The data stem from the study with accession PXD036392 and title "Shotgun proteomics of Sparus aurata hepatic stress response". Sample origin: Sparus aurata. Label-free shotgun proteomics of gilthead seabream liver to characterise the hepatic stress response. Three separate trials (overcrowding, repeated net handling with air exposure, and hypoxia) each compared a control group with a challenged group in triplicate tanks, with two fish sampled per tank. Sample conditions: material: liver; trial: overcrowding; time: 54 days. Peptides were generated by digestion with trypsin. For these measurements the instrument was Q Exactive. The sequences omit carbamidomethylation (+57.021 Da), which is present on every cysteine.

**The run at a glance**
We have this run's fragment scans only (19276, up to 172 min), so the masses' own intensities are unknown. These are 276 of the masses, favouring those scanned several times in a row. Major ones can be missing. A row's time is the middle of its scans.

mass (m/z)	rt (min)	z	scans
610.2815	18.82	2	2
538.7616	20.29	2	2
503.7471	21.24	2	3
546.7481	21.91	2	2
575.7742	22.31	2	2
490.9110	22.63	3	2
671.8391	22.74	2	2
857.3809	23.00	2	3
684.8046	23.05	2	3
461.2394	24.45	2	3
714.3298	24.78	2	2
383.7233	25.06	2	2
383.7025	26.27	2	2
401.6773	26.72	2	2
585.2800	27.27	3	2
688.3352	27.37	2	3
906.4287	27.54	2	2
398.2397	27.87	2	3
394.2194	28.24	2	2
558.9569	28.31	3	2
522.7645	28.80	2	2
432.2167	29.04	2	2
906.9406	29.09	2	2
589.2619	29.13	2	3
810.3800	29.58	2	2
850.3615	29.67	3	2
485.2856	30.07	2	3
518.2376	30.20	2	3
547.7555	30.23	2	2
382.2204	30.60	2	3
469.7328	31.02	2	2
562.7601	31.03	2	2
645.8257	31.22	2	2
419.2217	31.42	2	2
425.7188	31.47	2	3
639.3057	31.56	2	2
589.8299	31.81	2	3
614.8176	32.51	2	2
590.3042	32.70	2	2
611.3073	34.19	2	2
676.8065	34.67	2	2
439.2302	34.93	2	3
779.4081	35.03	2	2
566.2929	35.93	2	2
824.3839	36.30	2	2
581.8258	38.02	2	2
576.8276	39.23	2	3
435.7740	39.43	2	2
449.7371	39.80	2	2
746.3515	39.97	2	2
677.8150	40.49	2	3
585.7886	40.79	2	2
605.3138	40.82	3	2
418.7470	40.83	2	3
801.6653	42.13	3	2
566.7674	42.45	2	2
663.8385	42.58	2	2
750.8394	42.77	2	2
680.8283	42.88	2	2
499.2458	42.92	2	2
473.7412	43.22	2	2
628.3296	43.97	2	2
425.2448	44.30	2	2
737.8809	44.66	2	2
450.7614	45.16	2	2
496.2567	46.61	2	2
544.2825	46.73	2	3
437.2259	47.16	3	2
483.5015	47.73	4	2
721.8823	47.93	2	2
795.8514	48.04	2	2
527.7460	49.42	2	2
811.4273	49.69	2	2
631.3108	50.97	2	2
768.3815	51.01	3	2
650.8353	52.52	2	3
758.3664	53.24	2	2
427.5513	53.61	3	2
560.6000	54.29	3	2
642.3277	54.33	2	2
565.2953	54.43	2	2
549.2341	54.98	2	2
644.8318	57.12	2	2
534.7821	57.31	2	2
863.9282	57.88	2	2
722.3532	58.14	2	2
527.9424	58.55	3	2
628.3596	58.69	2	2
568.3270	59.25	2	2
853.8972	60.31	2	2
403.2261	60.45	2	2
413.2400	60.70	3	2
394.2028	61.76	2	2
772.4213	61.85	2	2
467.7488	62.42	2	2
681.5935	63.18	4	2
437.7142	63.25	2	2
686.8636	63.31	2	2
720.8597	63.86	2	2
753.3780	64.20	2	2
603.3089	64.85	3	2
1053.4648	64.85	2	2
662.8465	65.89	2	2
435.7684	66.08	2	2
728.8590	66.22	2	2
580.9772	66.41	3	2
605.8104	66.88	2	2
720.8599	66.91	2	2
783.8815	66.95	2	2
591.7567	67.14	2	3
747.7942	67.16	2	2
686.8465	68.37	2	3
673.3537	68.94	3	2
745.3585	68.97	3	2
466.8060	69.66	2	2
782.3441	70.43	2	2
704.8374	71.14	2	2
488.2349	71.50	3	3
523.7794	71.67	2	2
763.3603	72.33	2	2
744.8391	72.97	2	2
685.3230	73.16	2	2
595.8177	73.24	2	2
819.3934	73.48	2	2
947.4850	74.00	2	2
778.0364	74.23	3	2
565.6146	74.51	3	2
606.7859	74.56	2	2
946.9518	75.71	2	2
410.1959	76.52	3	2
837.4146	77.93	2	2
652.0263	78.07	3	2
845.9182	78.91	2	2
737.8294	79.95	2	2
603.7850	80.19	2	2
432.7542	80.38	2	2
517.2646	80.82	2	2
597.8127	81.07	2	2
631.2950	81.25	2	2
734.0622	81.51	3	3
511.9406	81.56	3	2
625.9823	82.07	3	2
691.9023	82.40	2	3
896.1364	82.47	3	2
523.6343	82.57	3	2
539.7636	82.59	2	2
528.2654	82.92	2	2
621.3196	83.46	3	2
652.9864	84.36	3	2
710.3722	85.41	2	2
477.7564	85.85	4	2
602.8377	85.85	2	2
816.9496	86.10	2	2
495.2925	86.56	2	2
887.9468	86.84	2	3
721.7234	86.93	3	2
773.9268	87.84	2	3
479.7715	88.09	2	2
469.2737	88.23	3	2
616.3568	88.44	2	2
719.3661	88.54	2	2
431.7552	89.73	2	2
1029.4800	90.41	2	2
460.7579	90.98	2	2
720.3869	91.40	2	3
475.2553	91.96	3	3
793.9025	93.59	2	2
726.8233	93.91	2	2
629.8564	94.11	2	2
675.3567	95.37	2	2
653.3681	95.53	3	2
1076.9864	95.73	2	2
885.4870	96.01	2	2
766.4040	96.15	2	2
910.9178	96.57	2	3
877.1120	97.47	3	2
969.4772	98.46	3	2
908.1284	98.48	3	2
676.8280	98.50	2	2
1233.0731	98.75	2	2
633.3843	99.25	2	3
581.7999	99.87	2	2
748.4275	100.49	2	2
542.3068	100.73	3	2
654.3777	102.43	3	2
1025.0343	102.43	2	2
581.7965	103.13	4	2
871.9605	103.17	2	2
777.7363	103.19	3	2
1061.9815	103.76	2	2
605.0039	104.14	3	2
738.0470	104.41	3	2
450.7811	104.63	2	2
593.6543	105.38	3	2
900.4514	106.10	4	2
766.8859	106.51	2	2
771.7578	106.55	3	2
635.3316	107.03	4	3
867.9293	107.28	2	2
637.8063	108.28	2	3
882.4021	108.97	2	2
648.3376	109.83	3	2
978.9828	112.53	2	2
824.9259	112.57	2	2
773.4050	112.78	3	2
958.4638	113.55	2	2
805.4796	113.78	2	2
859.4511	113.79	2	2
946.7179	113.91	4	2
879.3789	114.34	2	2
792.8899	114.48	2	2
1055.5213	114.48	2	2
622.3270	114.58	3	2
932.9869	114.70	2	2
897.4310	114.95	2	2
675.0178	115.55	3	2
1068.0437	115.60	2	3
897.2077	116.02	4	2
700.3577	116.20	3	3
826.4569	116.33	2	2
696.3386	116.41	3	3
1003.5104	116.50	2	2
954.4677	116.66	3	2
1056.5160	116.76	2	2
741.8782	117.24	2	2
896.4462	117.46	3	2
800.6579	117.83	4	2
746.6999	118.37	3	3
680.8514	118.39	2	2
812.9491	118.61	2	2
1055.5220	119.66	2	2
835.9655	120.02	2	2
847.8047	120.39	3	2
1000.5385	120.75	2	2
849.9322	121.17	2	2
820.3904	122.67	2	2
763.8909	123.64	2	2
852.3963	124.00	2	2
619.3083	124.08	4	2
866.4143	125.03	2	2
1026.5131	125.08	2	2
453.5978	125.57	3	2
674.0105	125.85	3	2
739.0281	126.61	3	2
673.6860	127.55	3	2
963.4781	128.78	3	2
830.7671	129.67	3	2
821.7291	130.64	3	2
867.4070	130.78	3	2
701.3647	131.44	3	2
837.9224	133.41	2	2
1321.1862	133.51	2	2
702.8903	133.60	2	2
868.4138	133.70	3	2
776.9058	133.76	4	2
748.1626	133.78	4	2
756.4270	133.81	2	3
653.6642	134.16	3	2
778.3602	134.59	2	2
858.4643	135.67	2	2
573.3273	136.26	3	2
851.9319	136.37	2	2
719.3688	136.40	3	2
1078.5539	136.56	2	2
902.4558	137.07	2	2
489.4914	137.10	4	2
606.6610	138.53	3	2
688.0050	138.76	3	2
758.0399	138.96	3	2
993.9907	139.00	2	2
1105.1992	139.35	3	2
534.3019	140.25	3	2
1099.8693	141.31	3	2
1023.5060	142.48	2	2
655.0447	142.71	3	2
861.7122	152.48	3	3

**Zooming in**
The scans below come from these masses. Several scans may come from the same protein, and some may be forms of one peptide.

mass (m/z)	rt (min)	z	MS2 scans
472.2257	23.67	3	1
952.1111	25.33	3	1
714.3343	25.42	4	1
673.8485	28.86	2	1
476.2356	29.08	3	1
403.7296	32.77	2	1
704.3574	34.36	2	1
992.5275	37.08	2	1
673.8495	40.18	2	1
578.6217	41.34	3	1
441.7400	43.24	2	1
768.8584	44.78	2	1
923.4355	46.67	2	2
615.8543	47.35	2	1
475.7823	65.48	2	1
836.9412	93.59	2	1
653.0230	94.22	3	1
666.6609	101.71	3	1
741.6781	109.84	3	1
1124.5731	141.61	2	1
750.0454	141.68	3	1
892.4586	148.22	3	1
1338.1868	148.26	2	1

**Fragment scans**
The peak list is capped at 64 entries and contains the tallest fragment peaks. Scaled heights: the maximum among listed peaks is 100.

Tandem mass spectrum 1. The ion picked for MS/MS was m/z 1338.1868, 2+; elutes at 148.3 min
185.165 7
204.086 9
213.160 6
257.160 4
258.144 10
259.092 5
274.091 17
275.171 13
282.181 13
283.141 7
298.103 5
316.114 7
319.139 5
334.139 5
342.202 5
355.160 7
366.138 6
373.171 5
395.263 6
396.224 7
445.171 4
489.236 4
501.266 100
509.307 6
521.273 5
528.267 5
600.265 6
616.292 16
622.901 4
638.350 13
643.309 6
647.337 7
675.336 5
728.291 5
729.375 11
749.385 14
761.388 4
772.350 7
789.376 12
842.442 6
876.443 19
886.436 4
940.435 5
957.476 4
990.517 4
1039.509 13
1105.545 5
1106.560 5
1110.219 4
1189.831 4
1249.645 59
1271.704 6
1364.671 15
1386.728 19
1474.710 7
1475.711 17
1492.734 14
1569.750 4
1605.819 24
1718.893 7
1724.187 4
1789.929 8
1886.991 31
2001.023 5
Possible identities:
1) LVEEGFNPALIQDPLYFLDPEQK [near certain, 99%]
Fragment ions:
ion	m/z
a2	185.165
b2	213.160
y2-H2O	257.160
y2-NH3	258.144
int. EE	259.092
y2	275.171
int. PAL	282.181
int. NPA	283.141
int. EEG-H2O	298.103
int. EEG	316.114
int. GFN	319.139
int. EGF	334.139
b3	342.202
int. PEQ	355.160
int. PALI	395.263
int. NPAL	396.224
int. DPLY	489.236
y4	501.266
int. PLYF	521.273
b5	528.267
y5	616.292
int. PALIQD	638.350
a6	647.337
b6	675.336
y6	729.375
int. PLYFLD	749.385
b7-NH3	772.350
b7	789.376
y7	876.443
b8	886.436
b9-NH3	940.435
b9	957.476
y8	1039.509
y10	1249.645
y11	1364.671
y12-H2O	1474.710
y12-NH3	1475.711
y12	1492.734
y13	1605.819
y14	1718.893
y15	1789.929
y16	1886.991
y17	2001.023

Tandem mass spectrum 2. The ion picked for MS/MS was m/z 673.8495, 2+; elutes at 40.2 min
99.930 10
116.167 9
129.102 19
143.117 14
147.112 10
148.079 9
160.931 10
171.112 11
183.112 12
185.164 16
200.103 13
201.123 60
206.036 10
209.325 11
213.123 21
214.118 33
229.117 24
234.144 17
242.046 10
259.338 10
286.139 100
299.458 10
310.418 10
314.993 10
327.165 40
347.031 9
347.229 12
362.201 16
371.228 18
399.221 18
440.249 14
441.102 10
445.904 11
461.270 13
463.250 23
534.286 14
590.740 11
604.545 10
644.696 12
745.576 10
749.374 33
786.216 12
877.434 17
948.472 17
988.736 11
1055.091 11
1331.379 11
Possible identities:
1) DLGLAQNTATNTK [near certain, 99%]
Fragment ions:
ion	m/z
y1-H2O	129.102
int. LG-CO	143.117
y1	147.112
int. LG	171.112
int. AQ	200.103
a2	201.123
b2	229.117
b3	286.139
y3	362.201
a4	371.228
b4	399.221
y4	463.250
y5	534.286
y7	749.374
y8	877.434
y9	948.472

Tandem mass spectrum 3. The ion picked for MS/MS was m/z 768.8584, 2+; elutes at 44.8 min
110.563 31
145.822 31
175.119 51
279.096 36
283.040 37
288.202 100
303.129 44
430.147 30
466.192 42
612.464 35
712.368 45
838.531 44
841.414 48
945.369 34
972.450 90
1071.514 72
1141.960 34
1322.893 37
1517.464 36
Possible identities:
1) SSQYVMETAHDLR [near certain, 99%]
Fragment ions:
ion	m/z
y1	175.119
y2	288.202
b3	303.129
b4	466.192
y6	712.368
y7	841.414
y8	972.450
y9	1071.514

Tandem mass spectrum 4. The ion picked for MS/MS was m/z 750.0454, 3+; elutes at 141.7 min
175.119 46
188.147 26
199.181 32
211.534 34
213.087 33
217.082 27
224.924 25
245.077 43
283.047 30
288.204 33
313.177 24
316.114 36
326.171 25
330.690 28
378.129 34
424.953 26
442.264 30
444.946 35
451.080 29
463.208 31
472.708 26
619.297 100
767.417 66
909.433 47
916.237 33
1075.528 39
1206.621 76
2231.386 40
Possible identities:
1) DEAVTPQTSLPDVQGFQFLR [very likely, 90%]
Fragment ions:
ion	m/z
y1	175.119
a2	217.082
b2	245.077
y2	288.204
b3	316.114
int. LPD	326.171
y6	767.417
y10	1206.621

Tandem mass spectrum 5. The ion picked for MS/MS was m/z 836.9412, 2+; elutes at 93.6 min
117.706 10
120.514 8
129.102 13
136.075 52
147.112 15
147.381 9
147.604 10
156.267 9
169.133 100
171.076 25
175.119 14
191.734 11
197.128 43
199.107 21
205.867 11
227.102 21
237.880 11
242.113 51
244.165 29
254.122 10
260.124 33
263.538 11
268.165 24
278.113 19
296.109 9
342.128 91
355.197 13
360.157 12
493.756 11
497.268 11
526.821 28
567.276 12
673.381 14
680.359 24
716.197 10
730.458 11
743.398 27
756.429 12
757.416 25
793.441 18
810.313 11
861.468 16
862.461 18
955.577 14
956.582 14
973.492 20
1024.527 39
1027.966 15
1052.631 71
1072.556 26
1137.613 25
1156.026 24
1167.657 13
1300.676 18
Possible identities:
1) STALYIYTSGTTGLPK [near certain, 99%]
Fragment ions:
ion	m/z
y1-H2O	129.102
immonium Y	136.075
y1	147.112
b2-H2O	171.076
b3-H2O	242.113
y2	244.165
b3	260.124
int. GLP	268.165
b4-H2O	355.197
y7	673.381
y8-NH3	743.398
y9	861.468
y10	1024.527
y11	1137.613
y12	1300.676

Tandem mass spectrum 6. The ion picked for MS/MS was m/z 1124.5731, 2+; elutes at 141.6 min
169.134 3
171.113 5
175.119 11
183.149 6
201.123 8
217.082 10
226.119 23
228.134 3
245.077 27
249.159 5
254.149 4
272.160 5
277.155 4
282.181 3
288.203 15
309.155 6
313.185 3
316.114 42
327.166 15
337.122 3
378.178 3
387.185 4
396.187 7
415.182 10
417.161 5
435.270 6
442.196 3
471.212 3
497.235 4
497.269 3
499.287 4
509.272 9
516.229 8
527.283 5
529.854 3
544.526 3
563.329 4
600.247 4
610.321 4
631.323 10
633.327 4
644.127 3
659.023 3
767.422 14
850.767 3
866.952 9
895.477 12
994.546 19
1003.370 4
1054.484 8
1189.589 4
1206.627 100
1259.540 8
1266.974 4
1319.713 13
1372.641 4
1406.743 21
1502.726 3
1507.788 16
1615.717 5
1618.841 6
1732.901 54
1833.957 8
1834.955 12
Same neutral mass as scan 4, at another charge and at about the same time. Shared peaks include scan 4's b2, b3, y1, y2, y6 and y10.
Possible identities:
1) DEAVTPQTSLPDVQGFQFLR [very likely, 90%]
Fragment ions:
ion	m/z
int. AV	171.113
y1	175.119
int. VT	201.123
a2	217.082
int. PQ	226.119
int. VQ	228.134
b2	245.077
int. AVT-H2O	254.149
int. AVT	272.160
y2	288.203
int. TPQ-H2O	309.155
b3	316.114
int. TPQ	327.166
a4	387.185
b4	415.182
y3	435.270
int. PDVQG	497.235
b5	516.229
int. PQTSL	527.283
y4	563.329
y6	767.422
y15++	866.952
y7	895.477
y8	994.546
y10-NH3	1189.589
y10	1206.627
y11	1319.713
y12	1406.743
y13	1507.788
y15	1732.901
y16	1833.957
y16 isotope	1834.955

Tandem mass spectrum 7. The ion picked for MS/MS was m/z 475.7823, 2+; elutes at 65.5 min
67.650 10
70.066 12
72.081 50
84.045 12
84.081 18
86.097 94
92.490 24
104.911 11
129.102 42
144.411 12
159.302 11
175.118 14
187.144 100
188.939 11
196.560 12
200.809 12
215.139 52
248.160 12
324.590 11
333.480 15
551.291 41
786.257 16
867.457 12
Possible identities: not identified

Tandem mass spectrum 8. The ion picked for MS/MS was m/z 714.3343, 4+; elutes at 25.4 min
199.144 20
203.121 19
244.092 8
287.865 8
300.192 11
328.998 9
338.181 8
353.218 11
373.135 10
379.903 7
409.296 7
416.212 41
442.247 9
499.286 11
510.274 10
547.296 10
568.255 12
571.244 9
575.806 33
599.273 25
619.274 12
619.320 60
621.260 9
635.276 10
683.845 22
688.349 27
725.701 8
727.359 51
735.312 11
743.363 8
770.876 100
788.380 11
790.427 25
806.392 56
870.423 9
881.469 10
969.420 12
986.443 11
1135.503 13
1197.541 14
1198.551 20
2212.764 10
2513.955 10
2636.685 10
Possible identities:
1) VVTAQENEDEQASSESGGQTPGPQRPR [very likely, 90%]
Fragment ions:
ion	m/z
b2	199.144
int. EN	244.092
b3	300.192
b4-H2O	353.218
int. ENE	373.135
b5	499.286
y9-NH3++	510.274
y10++	547.296
y11++	575.806
y12++	619.320
y13++	683.845
y14++	727.359
y15++	770.876
y7-NH3	790.427
y16++	806.392
y17++	870.423
b9-NH3	969.420
b9	986.443

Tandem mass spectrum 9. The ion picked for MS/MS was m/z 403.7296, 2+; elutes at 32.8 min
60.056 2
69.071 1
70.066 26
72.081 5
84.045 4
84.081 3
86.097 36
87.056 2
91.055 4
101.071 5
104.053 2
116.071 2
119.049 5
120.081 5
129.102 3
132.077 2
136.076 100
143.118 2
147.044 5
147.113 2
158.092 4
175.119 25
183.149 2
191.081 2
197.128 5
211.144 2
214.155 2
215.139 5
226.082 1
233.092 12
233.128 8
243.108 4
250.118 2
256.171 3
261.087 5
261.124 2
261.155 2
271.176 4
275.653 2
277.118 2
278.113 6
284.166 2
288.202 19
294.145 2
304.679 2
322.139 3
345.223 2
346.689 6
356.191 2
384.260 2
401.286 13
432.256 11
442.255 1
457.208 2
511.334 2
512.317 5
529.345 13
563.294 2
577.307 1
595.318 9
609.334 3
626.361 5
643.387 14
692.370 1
Possible identities:
1) QFVSGIR [toss-up, 50%]
Fragment ions:
ion	m/z
immonium V	72.081
immonium Q-NH3	84.045
immonium L/I	86.097
a1	101.071
immonium F	120.081
y1-NH3	158.092
y1	175.119
y2-NH3	271.176
y2	288.202
y3	345.223
y4	432.256

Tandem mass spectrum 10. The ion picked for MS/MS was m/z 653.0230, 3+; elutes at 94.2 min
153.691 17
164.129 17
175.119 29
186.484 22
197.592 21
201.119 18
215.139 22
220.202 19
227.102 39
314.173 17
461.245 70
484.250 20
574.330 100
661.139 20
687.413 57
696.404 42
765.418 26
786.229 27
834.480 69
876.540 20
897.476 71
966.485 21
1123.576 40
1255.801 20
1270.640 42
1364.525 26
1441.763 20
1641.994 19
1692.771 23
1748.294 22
Possible identities:
1) RPTELVSNPEFILGGATR [very likely, 90%]
Fragment ions:
ion	m/z
y1	175.119
int. PE	227.102
y5	461.245
b4	484.250
y6	574.330
y7	687.413
b6	696.404
b7-H2O	765.418
y8	834.480
b8	897.476
b10	1123.576
b11	1270.640

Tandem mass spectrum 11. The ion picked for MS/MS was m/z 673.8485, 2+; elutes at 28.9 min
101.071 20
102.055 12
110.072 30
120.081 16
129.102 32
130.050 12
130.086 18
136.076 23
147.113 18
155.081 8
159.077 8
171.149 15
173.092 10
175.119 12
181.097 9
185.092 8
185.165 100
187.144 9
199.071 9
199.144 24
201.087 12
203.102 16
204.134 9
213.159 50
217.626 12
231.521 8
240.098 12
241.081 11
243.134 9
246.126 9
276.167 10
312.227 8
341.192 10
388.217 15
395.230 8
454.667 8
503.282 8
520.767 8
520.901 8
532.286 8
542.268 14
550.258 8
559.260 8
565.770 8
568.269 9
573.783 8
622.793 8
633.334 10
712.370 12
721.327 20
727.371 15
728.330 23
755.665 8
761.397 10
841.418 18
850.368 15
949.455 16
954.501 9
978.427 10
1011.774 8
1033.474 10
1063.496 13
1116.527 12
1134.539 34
Possible identities:
1) IVANGMQTHTFK [near certain, 99%]
Fragment ions:
ion	m/z
immonium Q	101.071
immonium H	110.072
immonium F	120.081
y1-H2O	129.102
y1-NH3	130.086
y1	147.113
a2	185.165
b2	213.159
y3	395.230
y4	532.286
y10-NH3++	559.260
y5	633.334
y6	761.397
y8	949.455
y9	1063.496
y10-H2O	1116.527
y10	1134.539

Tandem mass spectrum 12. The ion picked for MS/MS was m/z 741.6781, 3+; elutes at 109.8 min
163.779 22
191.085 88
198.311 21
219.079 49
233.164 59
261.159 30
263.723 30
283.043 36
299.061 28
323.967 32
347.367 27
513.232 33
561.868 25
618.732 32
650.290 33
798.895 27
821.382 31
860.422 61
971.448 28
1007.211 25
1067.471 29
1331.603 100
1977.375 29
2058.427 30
Possible identities:
1) SMEGVFIQPNMEPLHHDEL [very likely, 90%]
Fragment ions:
ion	m/z
a2	191.085
b2	219.079
int. FI-CO	233.164
int. FI	261.159
y4	513.232
y5	650.290
y7	860.422
b9-H2O	971.448
y11	1331.603

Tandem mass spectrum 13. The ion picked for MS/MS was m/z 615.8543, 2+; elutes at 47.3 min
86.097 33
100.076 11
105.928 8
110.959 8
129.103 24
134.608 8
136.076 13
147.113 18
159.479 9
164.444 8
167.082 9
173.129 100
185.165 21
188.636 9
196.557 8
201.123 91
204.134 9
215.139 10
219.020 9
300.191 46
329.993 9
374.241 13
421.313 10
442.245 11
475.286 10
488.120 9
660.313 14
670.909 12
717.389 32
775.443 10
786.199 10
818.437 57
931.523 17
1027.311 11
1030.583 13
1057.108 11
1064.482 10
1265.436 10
Possible identities:
1) TVVITGANTGIGK [near certain, 99%]
Fragment ions:
ion	m/z
immonium L/I	86.097
y1-H2O	129.103
y1	147.113
a2	173.129
b2	201.123
y2	204.134
int. IT	215.139
b3	300.191
y4	374.241
y5	475.286
y8	717.389
y9	818.437
y10	931.523
y11	1030.583

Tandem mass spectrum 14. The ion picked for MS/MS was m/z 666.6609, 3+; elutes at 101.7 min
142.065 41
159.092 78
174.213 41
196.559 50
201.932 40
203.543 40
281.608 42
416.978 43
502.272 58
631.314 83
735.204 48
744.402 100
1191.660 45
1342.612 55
Possible identities:
1) SEHAVSSAWEGLLEAGQAR [toss-up, 60%]
Fragment ions:
ion	m/z
immonium W	159.092
y5	502.272
y6	631.314
y7	744.402

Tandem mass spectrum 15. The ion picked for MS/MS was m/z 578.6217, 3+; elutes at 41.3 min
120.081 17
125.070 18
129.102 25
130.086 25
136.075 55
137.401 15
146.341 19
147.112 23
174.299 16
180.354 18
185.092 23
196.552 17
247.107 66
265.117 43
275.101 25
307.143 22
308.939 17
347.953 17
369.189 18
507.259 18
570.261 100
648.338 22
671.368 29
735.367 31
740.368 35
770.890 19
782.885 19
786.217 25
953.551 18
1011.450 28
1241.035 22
Possible identities:
1) RPDNSLGSTGTEVLCK [very likely, 90%]
Fragment ions:
ion	m/z
y1-H2O	129.102
y1-NH3	130.086
y1	147.112
y2	307.143
b3	369.189
b5	570.261
y5	648.338
b7	740.368

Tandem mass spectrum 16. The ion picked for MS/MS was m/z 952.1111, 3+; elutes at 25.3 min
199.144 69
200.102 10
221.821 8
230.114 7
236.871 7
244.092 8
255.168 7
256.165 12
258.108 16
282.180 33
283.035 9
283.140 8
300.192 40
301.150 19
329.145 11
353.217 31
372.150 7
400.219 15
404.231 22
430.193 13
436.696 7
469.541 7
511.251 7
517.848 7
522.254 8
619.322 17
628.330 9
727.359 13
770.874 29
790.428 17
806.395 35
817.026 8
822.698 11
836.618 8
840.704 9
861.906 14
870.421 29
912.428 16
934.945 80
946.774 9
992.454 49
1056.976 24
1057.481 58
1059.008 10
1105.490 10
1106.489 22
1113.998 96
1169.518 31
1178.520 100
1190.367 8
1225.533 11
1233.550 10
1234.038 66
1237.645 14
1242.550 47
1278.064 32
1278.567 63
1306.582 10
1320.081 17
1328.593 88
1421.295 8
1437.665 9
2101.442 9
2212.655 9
Same neutral mass as scan 8, in a different charge state and at about the same time. Shared peaks include scan 8's b2, b3, y12++, y14++, y15++, y16++ and y17++.
Possible identities:
1) VVTAQENEDEQASSESGGQTPGPQRPR [near certain, 99%]
Fragment ions:
ion	m/z
b2	199.144
int. AQ	200.102
int. QT	230.114
int. EN	244.092
int. QE	258.108
b3-H2O	282.180
int. GPQ	283.140
b3	300.192
int. TAQ	301.150
int. AQE	329.145
b4-H2O	353.217
int. QEN	372.150
int. VTAQ	400.219
y7++	404.231
int. TAQE	430.193
y12++	619.322
b6	628.330
y14++	727.359
y15++	770.874
y7-NH3	790.428
y16++	806.395
y17-NH3++	861.906
y17++	870.421
y18++	934.945
y19++	992.454
y20++	1056.976
y20++ isotope	1057.481
y21-NH3++	1105.490
y21++	1113.998
y22-H2O++	1169.518
y22++	1178.520
b11-H2O	1225.533
y23-H2O++	1233.550
y23-NH3++	1234.038
y12	1237.645
y23++	1242.550
y24++	1278.064
y24++ isotope	1278.567
y25-NH3++	1320.081
y25++	1328.593

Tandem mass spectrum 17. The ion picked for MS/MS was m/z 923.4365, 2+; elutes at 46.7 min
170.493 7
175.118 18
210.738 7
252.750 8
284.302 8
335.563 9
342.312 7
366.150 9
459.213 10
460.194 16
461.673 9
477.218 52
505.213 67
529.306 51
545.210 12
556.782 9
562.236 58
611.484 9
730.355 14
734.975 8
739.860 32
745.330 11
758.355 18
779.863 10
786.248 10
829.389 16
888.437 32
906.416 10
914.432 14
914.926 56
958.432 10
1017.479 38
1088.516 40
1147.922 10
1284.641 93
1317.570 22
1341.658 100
Possible identities:
1) VN(-17.03)GNHGPVAETEEPVTGR [long shot, 20%]
2) VNGN(-17.03)HGPVAETEEPVTGR [long shot, 20%]
These differ only in where the modification sits.
Fragment ions under the best match:
ion	m/z
y1	175.118
int. GNHG	366.150
a5	477.218
b5	505.213
y5	529.306
b6-NH3	545.210
b6	562.236
a8	730.355
y14++	739.860
b8	758.355
b9	829.389
y8	888.437
prec-H2O++	914.432
prec-NH3++	914.926
b10	958.432
y9	1017.479
y10	1088.516
y12	1284.641
b13	1317.570
y13	1341.658

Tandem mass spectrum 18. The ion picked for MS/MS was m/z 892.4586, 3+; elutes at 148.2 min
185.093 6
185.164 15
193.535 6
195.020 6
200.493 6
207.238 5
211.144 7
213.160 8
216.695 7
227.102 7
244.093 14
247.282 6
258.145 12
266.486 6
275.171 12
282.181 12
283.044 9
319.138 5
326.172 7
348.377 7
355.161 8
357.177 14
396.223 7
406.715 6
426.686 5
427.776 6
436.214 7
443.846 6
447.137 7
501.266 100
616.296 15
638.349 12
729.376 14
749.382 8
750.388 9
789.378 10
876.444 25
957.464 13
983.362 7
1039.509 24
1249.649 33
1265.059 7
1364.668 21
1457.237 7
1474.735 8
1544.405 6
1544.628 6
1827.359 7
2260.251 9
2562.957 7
The same neutral mass as scan 1, in a different charge state and at about the same time. The peaks in common include scan 1's y2, y4, y5, y6, y7, y8, y10 and y11.
Possible identities:
1) LVEEGFNPALIQDPLYFLDPEQK [near certain, 99%]
Fragment ions:
ion	m/z
a2	185.164
int. PL	211.144
b2	213.160
int. PE	227.102
int. QD	244.093
y2-NH3	258.145
y2	275.171
int. PAL	282.181
int. GFN	319.138
int. DPL	326.172
int. PEQ	355.161
int. IQD	357.177
int. NPAL	396.223
y4	501.266
y5	616.296
int. PALIQD	638.349
y6	729.376
int. PLYFLD	749.382
b7	789.378
y7	876.444
b9	957.464
y8	1039.509
y10	1249.649
y11	1364.668
y12-H2O	1474.735

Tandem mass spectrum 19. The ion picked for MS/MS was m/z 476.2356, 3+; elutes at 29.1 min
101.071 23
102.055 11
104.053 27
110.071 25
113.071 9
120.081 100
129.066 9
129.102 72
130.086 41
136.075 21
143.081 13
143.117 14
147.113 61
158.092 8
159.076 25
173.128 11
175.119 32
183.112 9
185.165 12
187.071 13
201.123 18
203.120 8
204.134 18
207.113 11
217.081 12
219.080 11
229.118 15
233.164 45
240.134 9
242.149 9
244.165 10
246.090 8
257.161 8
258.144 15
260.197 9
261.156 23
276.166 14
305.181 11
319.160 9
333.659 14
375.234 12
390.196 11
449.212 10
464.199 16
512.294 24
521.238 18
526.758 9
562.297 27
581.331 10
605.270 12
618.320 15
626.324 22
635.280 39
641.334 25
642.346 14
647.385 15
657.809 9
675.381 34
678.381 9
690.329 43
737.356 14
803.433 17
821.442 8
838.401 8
Possible identities:
1) IDESNNLEHVTR [very likely, 90%]
Fragment ions:
ion	m/z
immonium E	102.055
immonium H	110.071
y1-NH3	158.092
y1	175.119
a2	201.123
b2	229.118
y2	276.166
y3	375.234
y4	512.294
y9-NH3++	526.758
y5	641.334

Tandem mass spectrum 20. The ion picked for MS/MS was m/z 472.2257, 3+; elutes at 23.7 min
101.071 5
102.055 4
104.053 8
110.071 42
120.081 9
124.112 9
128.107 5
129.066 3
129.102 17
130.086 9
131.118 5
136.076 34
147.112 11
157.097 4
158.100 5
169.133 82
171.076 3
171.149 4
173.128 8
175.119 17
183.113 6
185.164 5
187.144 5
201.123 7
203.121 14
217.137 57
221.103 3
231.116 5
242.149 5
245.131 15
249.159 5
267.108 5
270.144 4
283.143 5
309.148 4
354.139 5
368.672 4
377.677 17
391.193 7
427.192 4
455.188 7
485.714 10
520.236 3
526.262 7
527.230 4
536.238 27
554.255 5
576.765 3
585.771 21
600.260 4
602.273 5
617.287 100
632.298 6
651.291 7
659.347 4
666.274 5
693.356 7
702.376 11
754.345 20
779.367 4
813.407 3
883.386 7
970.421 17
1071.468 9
Possible identities:
1) LMVTSEHPESER [near certain, 99%]
Fragment ions:
ion	m/z
immonium E	102.055
immonium M	104.053
immonium H	110.071
int. VT-CO	173.128
y1	175.119
int. VT-H2O	183.113
int. VT	201.123
int. MV-CO	203.121
a2	217.137
int. MV	231.116
b2	245.131
int. EH	267.108
y5++	309.148
int. SEH	354.139
y6-H2O++	368.672
y6++	377.677
y3	391.193
int. TSEH	455.188
y8++	485.714
y4	520.236
y9-H2O++	527.230
y9++	536.238
y10-H2O++	576.765
y10++	585.771
y5-NH3	600.260
y5	617.287
y11++	651.291
y6	754.345
y7	883.386
y8	970.421
y9	1071.468

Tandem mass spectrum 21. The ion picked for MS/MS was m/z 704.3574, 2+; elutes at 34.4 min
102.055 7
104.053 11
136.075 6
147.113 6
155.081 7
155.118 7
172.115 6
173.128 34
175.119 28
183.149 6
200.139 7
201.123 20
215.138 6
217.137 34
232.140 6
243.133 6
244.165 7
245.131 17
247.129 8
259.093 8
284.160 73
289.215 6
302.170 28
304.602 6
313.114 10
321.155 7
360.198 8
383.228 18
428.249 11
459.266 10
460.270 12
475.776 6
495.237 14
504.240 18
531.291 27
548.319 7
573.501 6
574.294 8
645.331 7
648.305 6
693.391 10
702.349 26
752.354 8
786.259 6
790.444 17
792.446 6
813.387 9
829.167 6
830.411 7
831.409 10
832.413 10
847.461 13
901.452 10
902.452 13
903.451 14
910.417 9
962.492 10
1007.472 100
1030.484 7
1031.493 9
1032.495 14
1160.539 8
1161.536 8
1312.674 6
Possible identities:
1) SITVPGTSSSTSQR [near certain, 99%]
Fragment ions:
ion	m/z
int. PG	155.081
a2	173.128
y1	175.119
b2	201.123
int. IT	215.138
b3-H2O	284.160
b3	302.170
b4-H2O	383.228
y10-H2O++	495.237
y10++	504.240
y7	752.354
y9	910.417
y10	1007.472

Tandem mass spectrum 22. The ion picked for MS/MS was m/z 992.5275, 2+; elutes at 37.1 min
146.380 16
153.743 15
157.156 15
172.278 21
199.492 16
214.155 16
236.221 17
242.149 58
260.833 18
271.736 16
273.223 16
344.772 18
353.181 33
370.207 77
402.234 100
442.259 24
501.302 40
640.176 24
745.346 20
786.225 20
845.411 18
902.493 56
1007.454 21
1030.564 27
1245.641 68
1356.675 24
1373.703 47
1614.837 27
Possible identities:
1) IQQLQQSQQSSQVVGPTK [very likely, 90%]
Fragment ions:
ion	m/z
a2	214.155
b2	242.149
b3-NH3	353.181
b3	370.207
y4	402.234
y5	501.302
y9	902.493
y12	1245.641
y13-NH3	1356.675
y13	1373.703
y15	1614.837

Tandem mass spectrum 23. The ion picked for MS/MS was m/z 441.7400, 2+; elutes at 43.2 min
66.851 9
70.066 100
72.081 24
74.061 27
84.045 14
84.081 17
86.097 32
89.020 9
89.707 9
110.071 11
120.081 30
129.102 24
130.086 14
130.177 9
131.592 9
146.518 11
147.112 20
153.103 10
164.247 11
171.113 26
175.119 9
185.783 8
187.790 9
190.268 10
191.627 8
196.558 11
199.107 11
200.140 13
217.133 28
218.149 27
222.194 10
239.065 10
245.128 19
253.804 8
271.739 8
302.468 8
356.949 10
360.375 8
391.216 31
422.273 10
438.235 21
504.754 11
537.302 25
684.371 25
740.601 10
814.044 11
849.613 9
Possible identities:
1) TPFVGYAK [near certain, 99%]
Fragment ions:
ion	m/z
immonium P	70.066
immonium V	72.081
a1	74.061
immonium K-NH3	84.081
immonium F	120.081
y1-H2O	129.102
y1-NH3	130.086
y1	147.112
a2	171.113
b2	199.107
y2-H2O	200.140
int. PF-CO	217.133
y2	218.149
int. PF	245.128
y7++	391.216
y4	438.235
y5	537.302
y6	684.371

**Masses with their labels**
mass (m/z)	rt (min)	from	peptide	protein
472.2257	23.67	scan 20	LMVTSEHPESER	SPTBN2
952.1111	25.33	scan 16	VVTAQENEDEQASSESGGQTPGPQRPR	WDR44
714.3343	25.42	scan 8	VVTAQENEDEQASSESGGQTPGPQRPR	WDR44
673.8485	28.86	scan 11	IVANGMQTHTFK	Galectin (A0A671VTX0)
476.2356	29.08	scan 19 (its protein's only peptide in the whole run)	IDESNNLEHVTR	plekho2 (rests on one peptide)
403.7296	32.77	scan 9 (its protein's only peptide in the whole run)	QFVSGIR (only a guess)	ACAP2, if the peptide is right (rests on one peptide)
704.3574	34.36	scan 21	SITVPGTSSSTSQR	DDI2
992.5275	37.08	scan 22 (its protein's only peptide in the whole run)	IQQLQQSQQSSQVVGPTK	PFDN5 (rests on one peptide)
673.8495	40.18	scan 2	DLGLAQNTATNTK	hibadha
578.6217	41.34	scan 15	RPDNSLGSTGTEVLCK	msrb2
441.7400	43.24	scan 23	TPFVGYAK	long-chain-fatty-acid--CoA ligase (A0A671XXF9)
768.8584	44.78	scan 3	SSQYVMETAHDLR	LARS1
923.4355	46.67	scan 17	VN(-17.03)GNHGPVAETEEPVTGR (only a guess)	PAH, if the peptide is right
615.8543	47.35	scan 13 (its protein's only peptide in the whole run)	TVVITGANTGIGK	rdh12l (rests on one peptide)
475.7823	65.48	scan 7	unknown	-
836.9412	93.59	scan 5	STALYIYTSGTTGLPK	long-chain-fatty-acid--CoA ligase (A0A671VW23)
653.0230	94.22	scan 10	RPTELVSNPEFILGGATR	calpain-2 (A0A671UTC0)
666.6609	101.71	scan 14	SEHAVSSAWEGLLEAGQAR (uncertain)	SPTBN2, if the peptide is right
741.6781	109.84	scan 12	SMEGVFIQPNMEPLHHDEL	SDF2L1
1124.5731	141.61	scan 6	DEAVTPQTSLPDVQGFQFLR	Si:dkey-267n13.1 (A0A671UJQ7)
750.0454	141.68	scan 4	DEAVTPQTSLPDVQGFQFLR	Si:dkey-267n13.1 (A0A671UJQ7)
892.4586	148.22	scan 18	LVEEGFNPALIQDPLYFLDPEQK	long-chain-fatty-acid--CoA ligase (A0A671VW23)
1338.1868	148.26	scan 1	LVEEGFNPALIQDPLYFLDPEQK	long-chain-fatty-acid--CoA ligase (A0A671VW23)

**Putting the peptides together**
- Scans 1, 5 and 18: 2 peptides of long-chain-fatty-acid--CoA ligase (zgc:101540, A0A671VW23). These scans cover residues 217-232 and 578-600 of its 620 residues.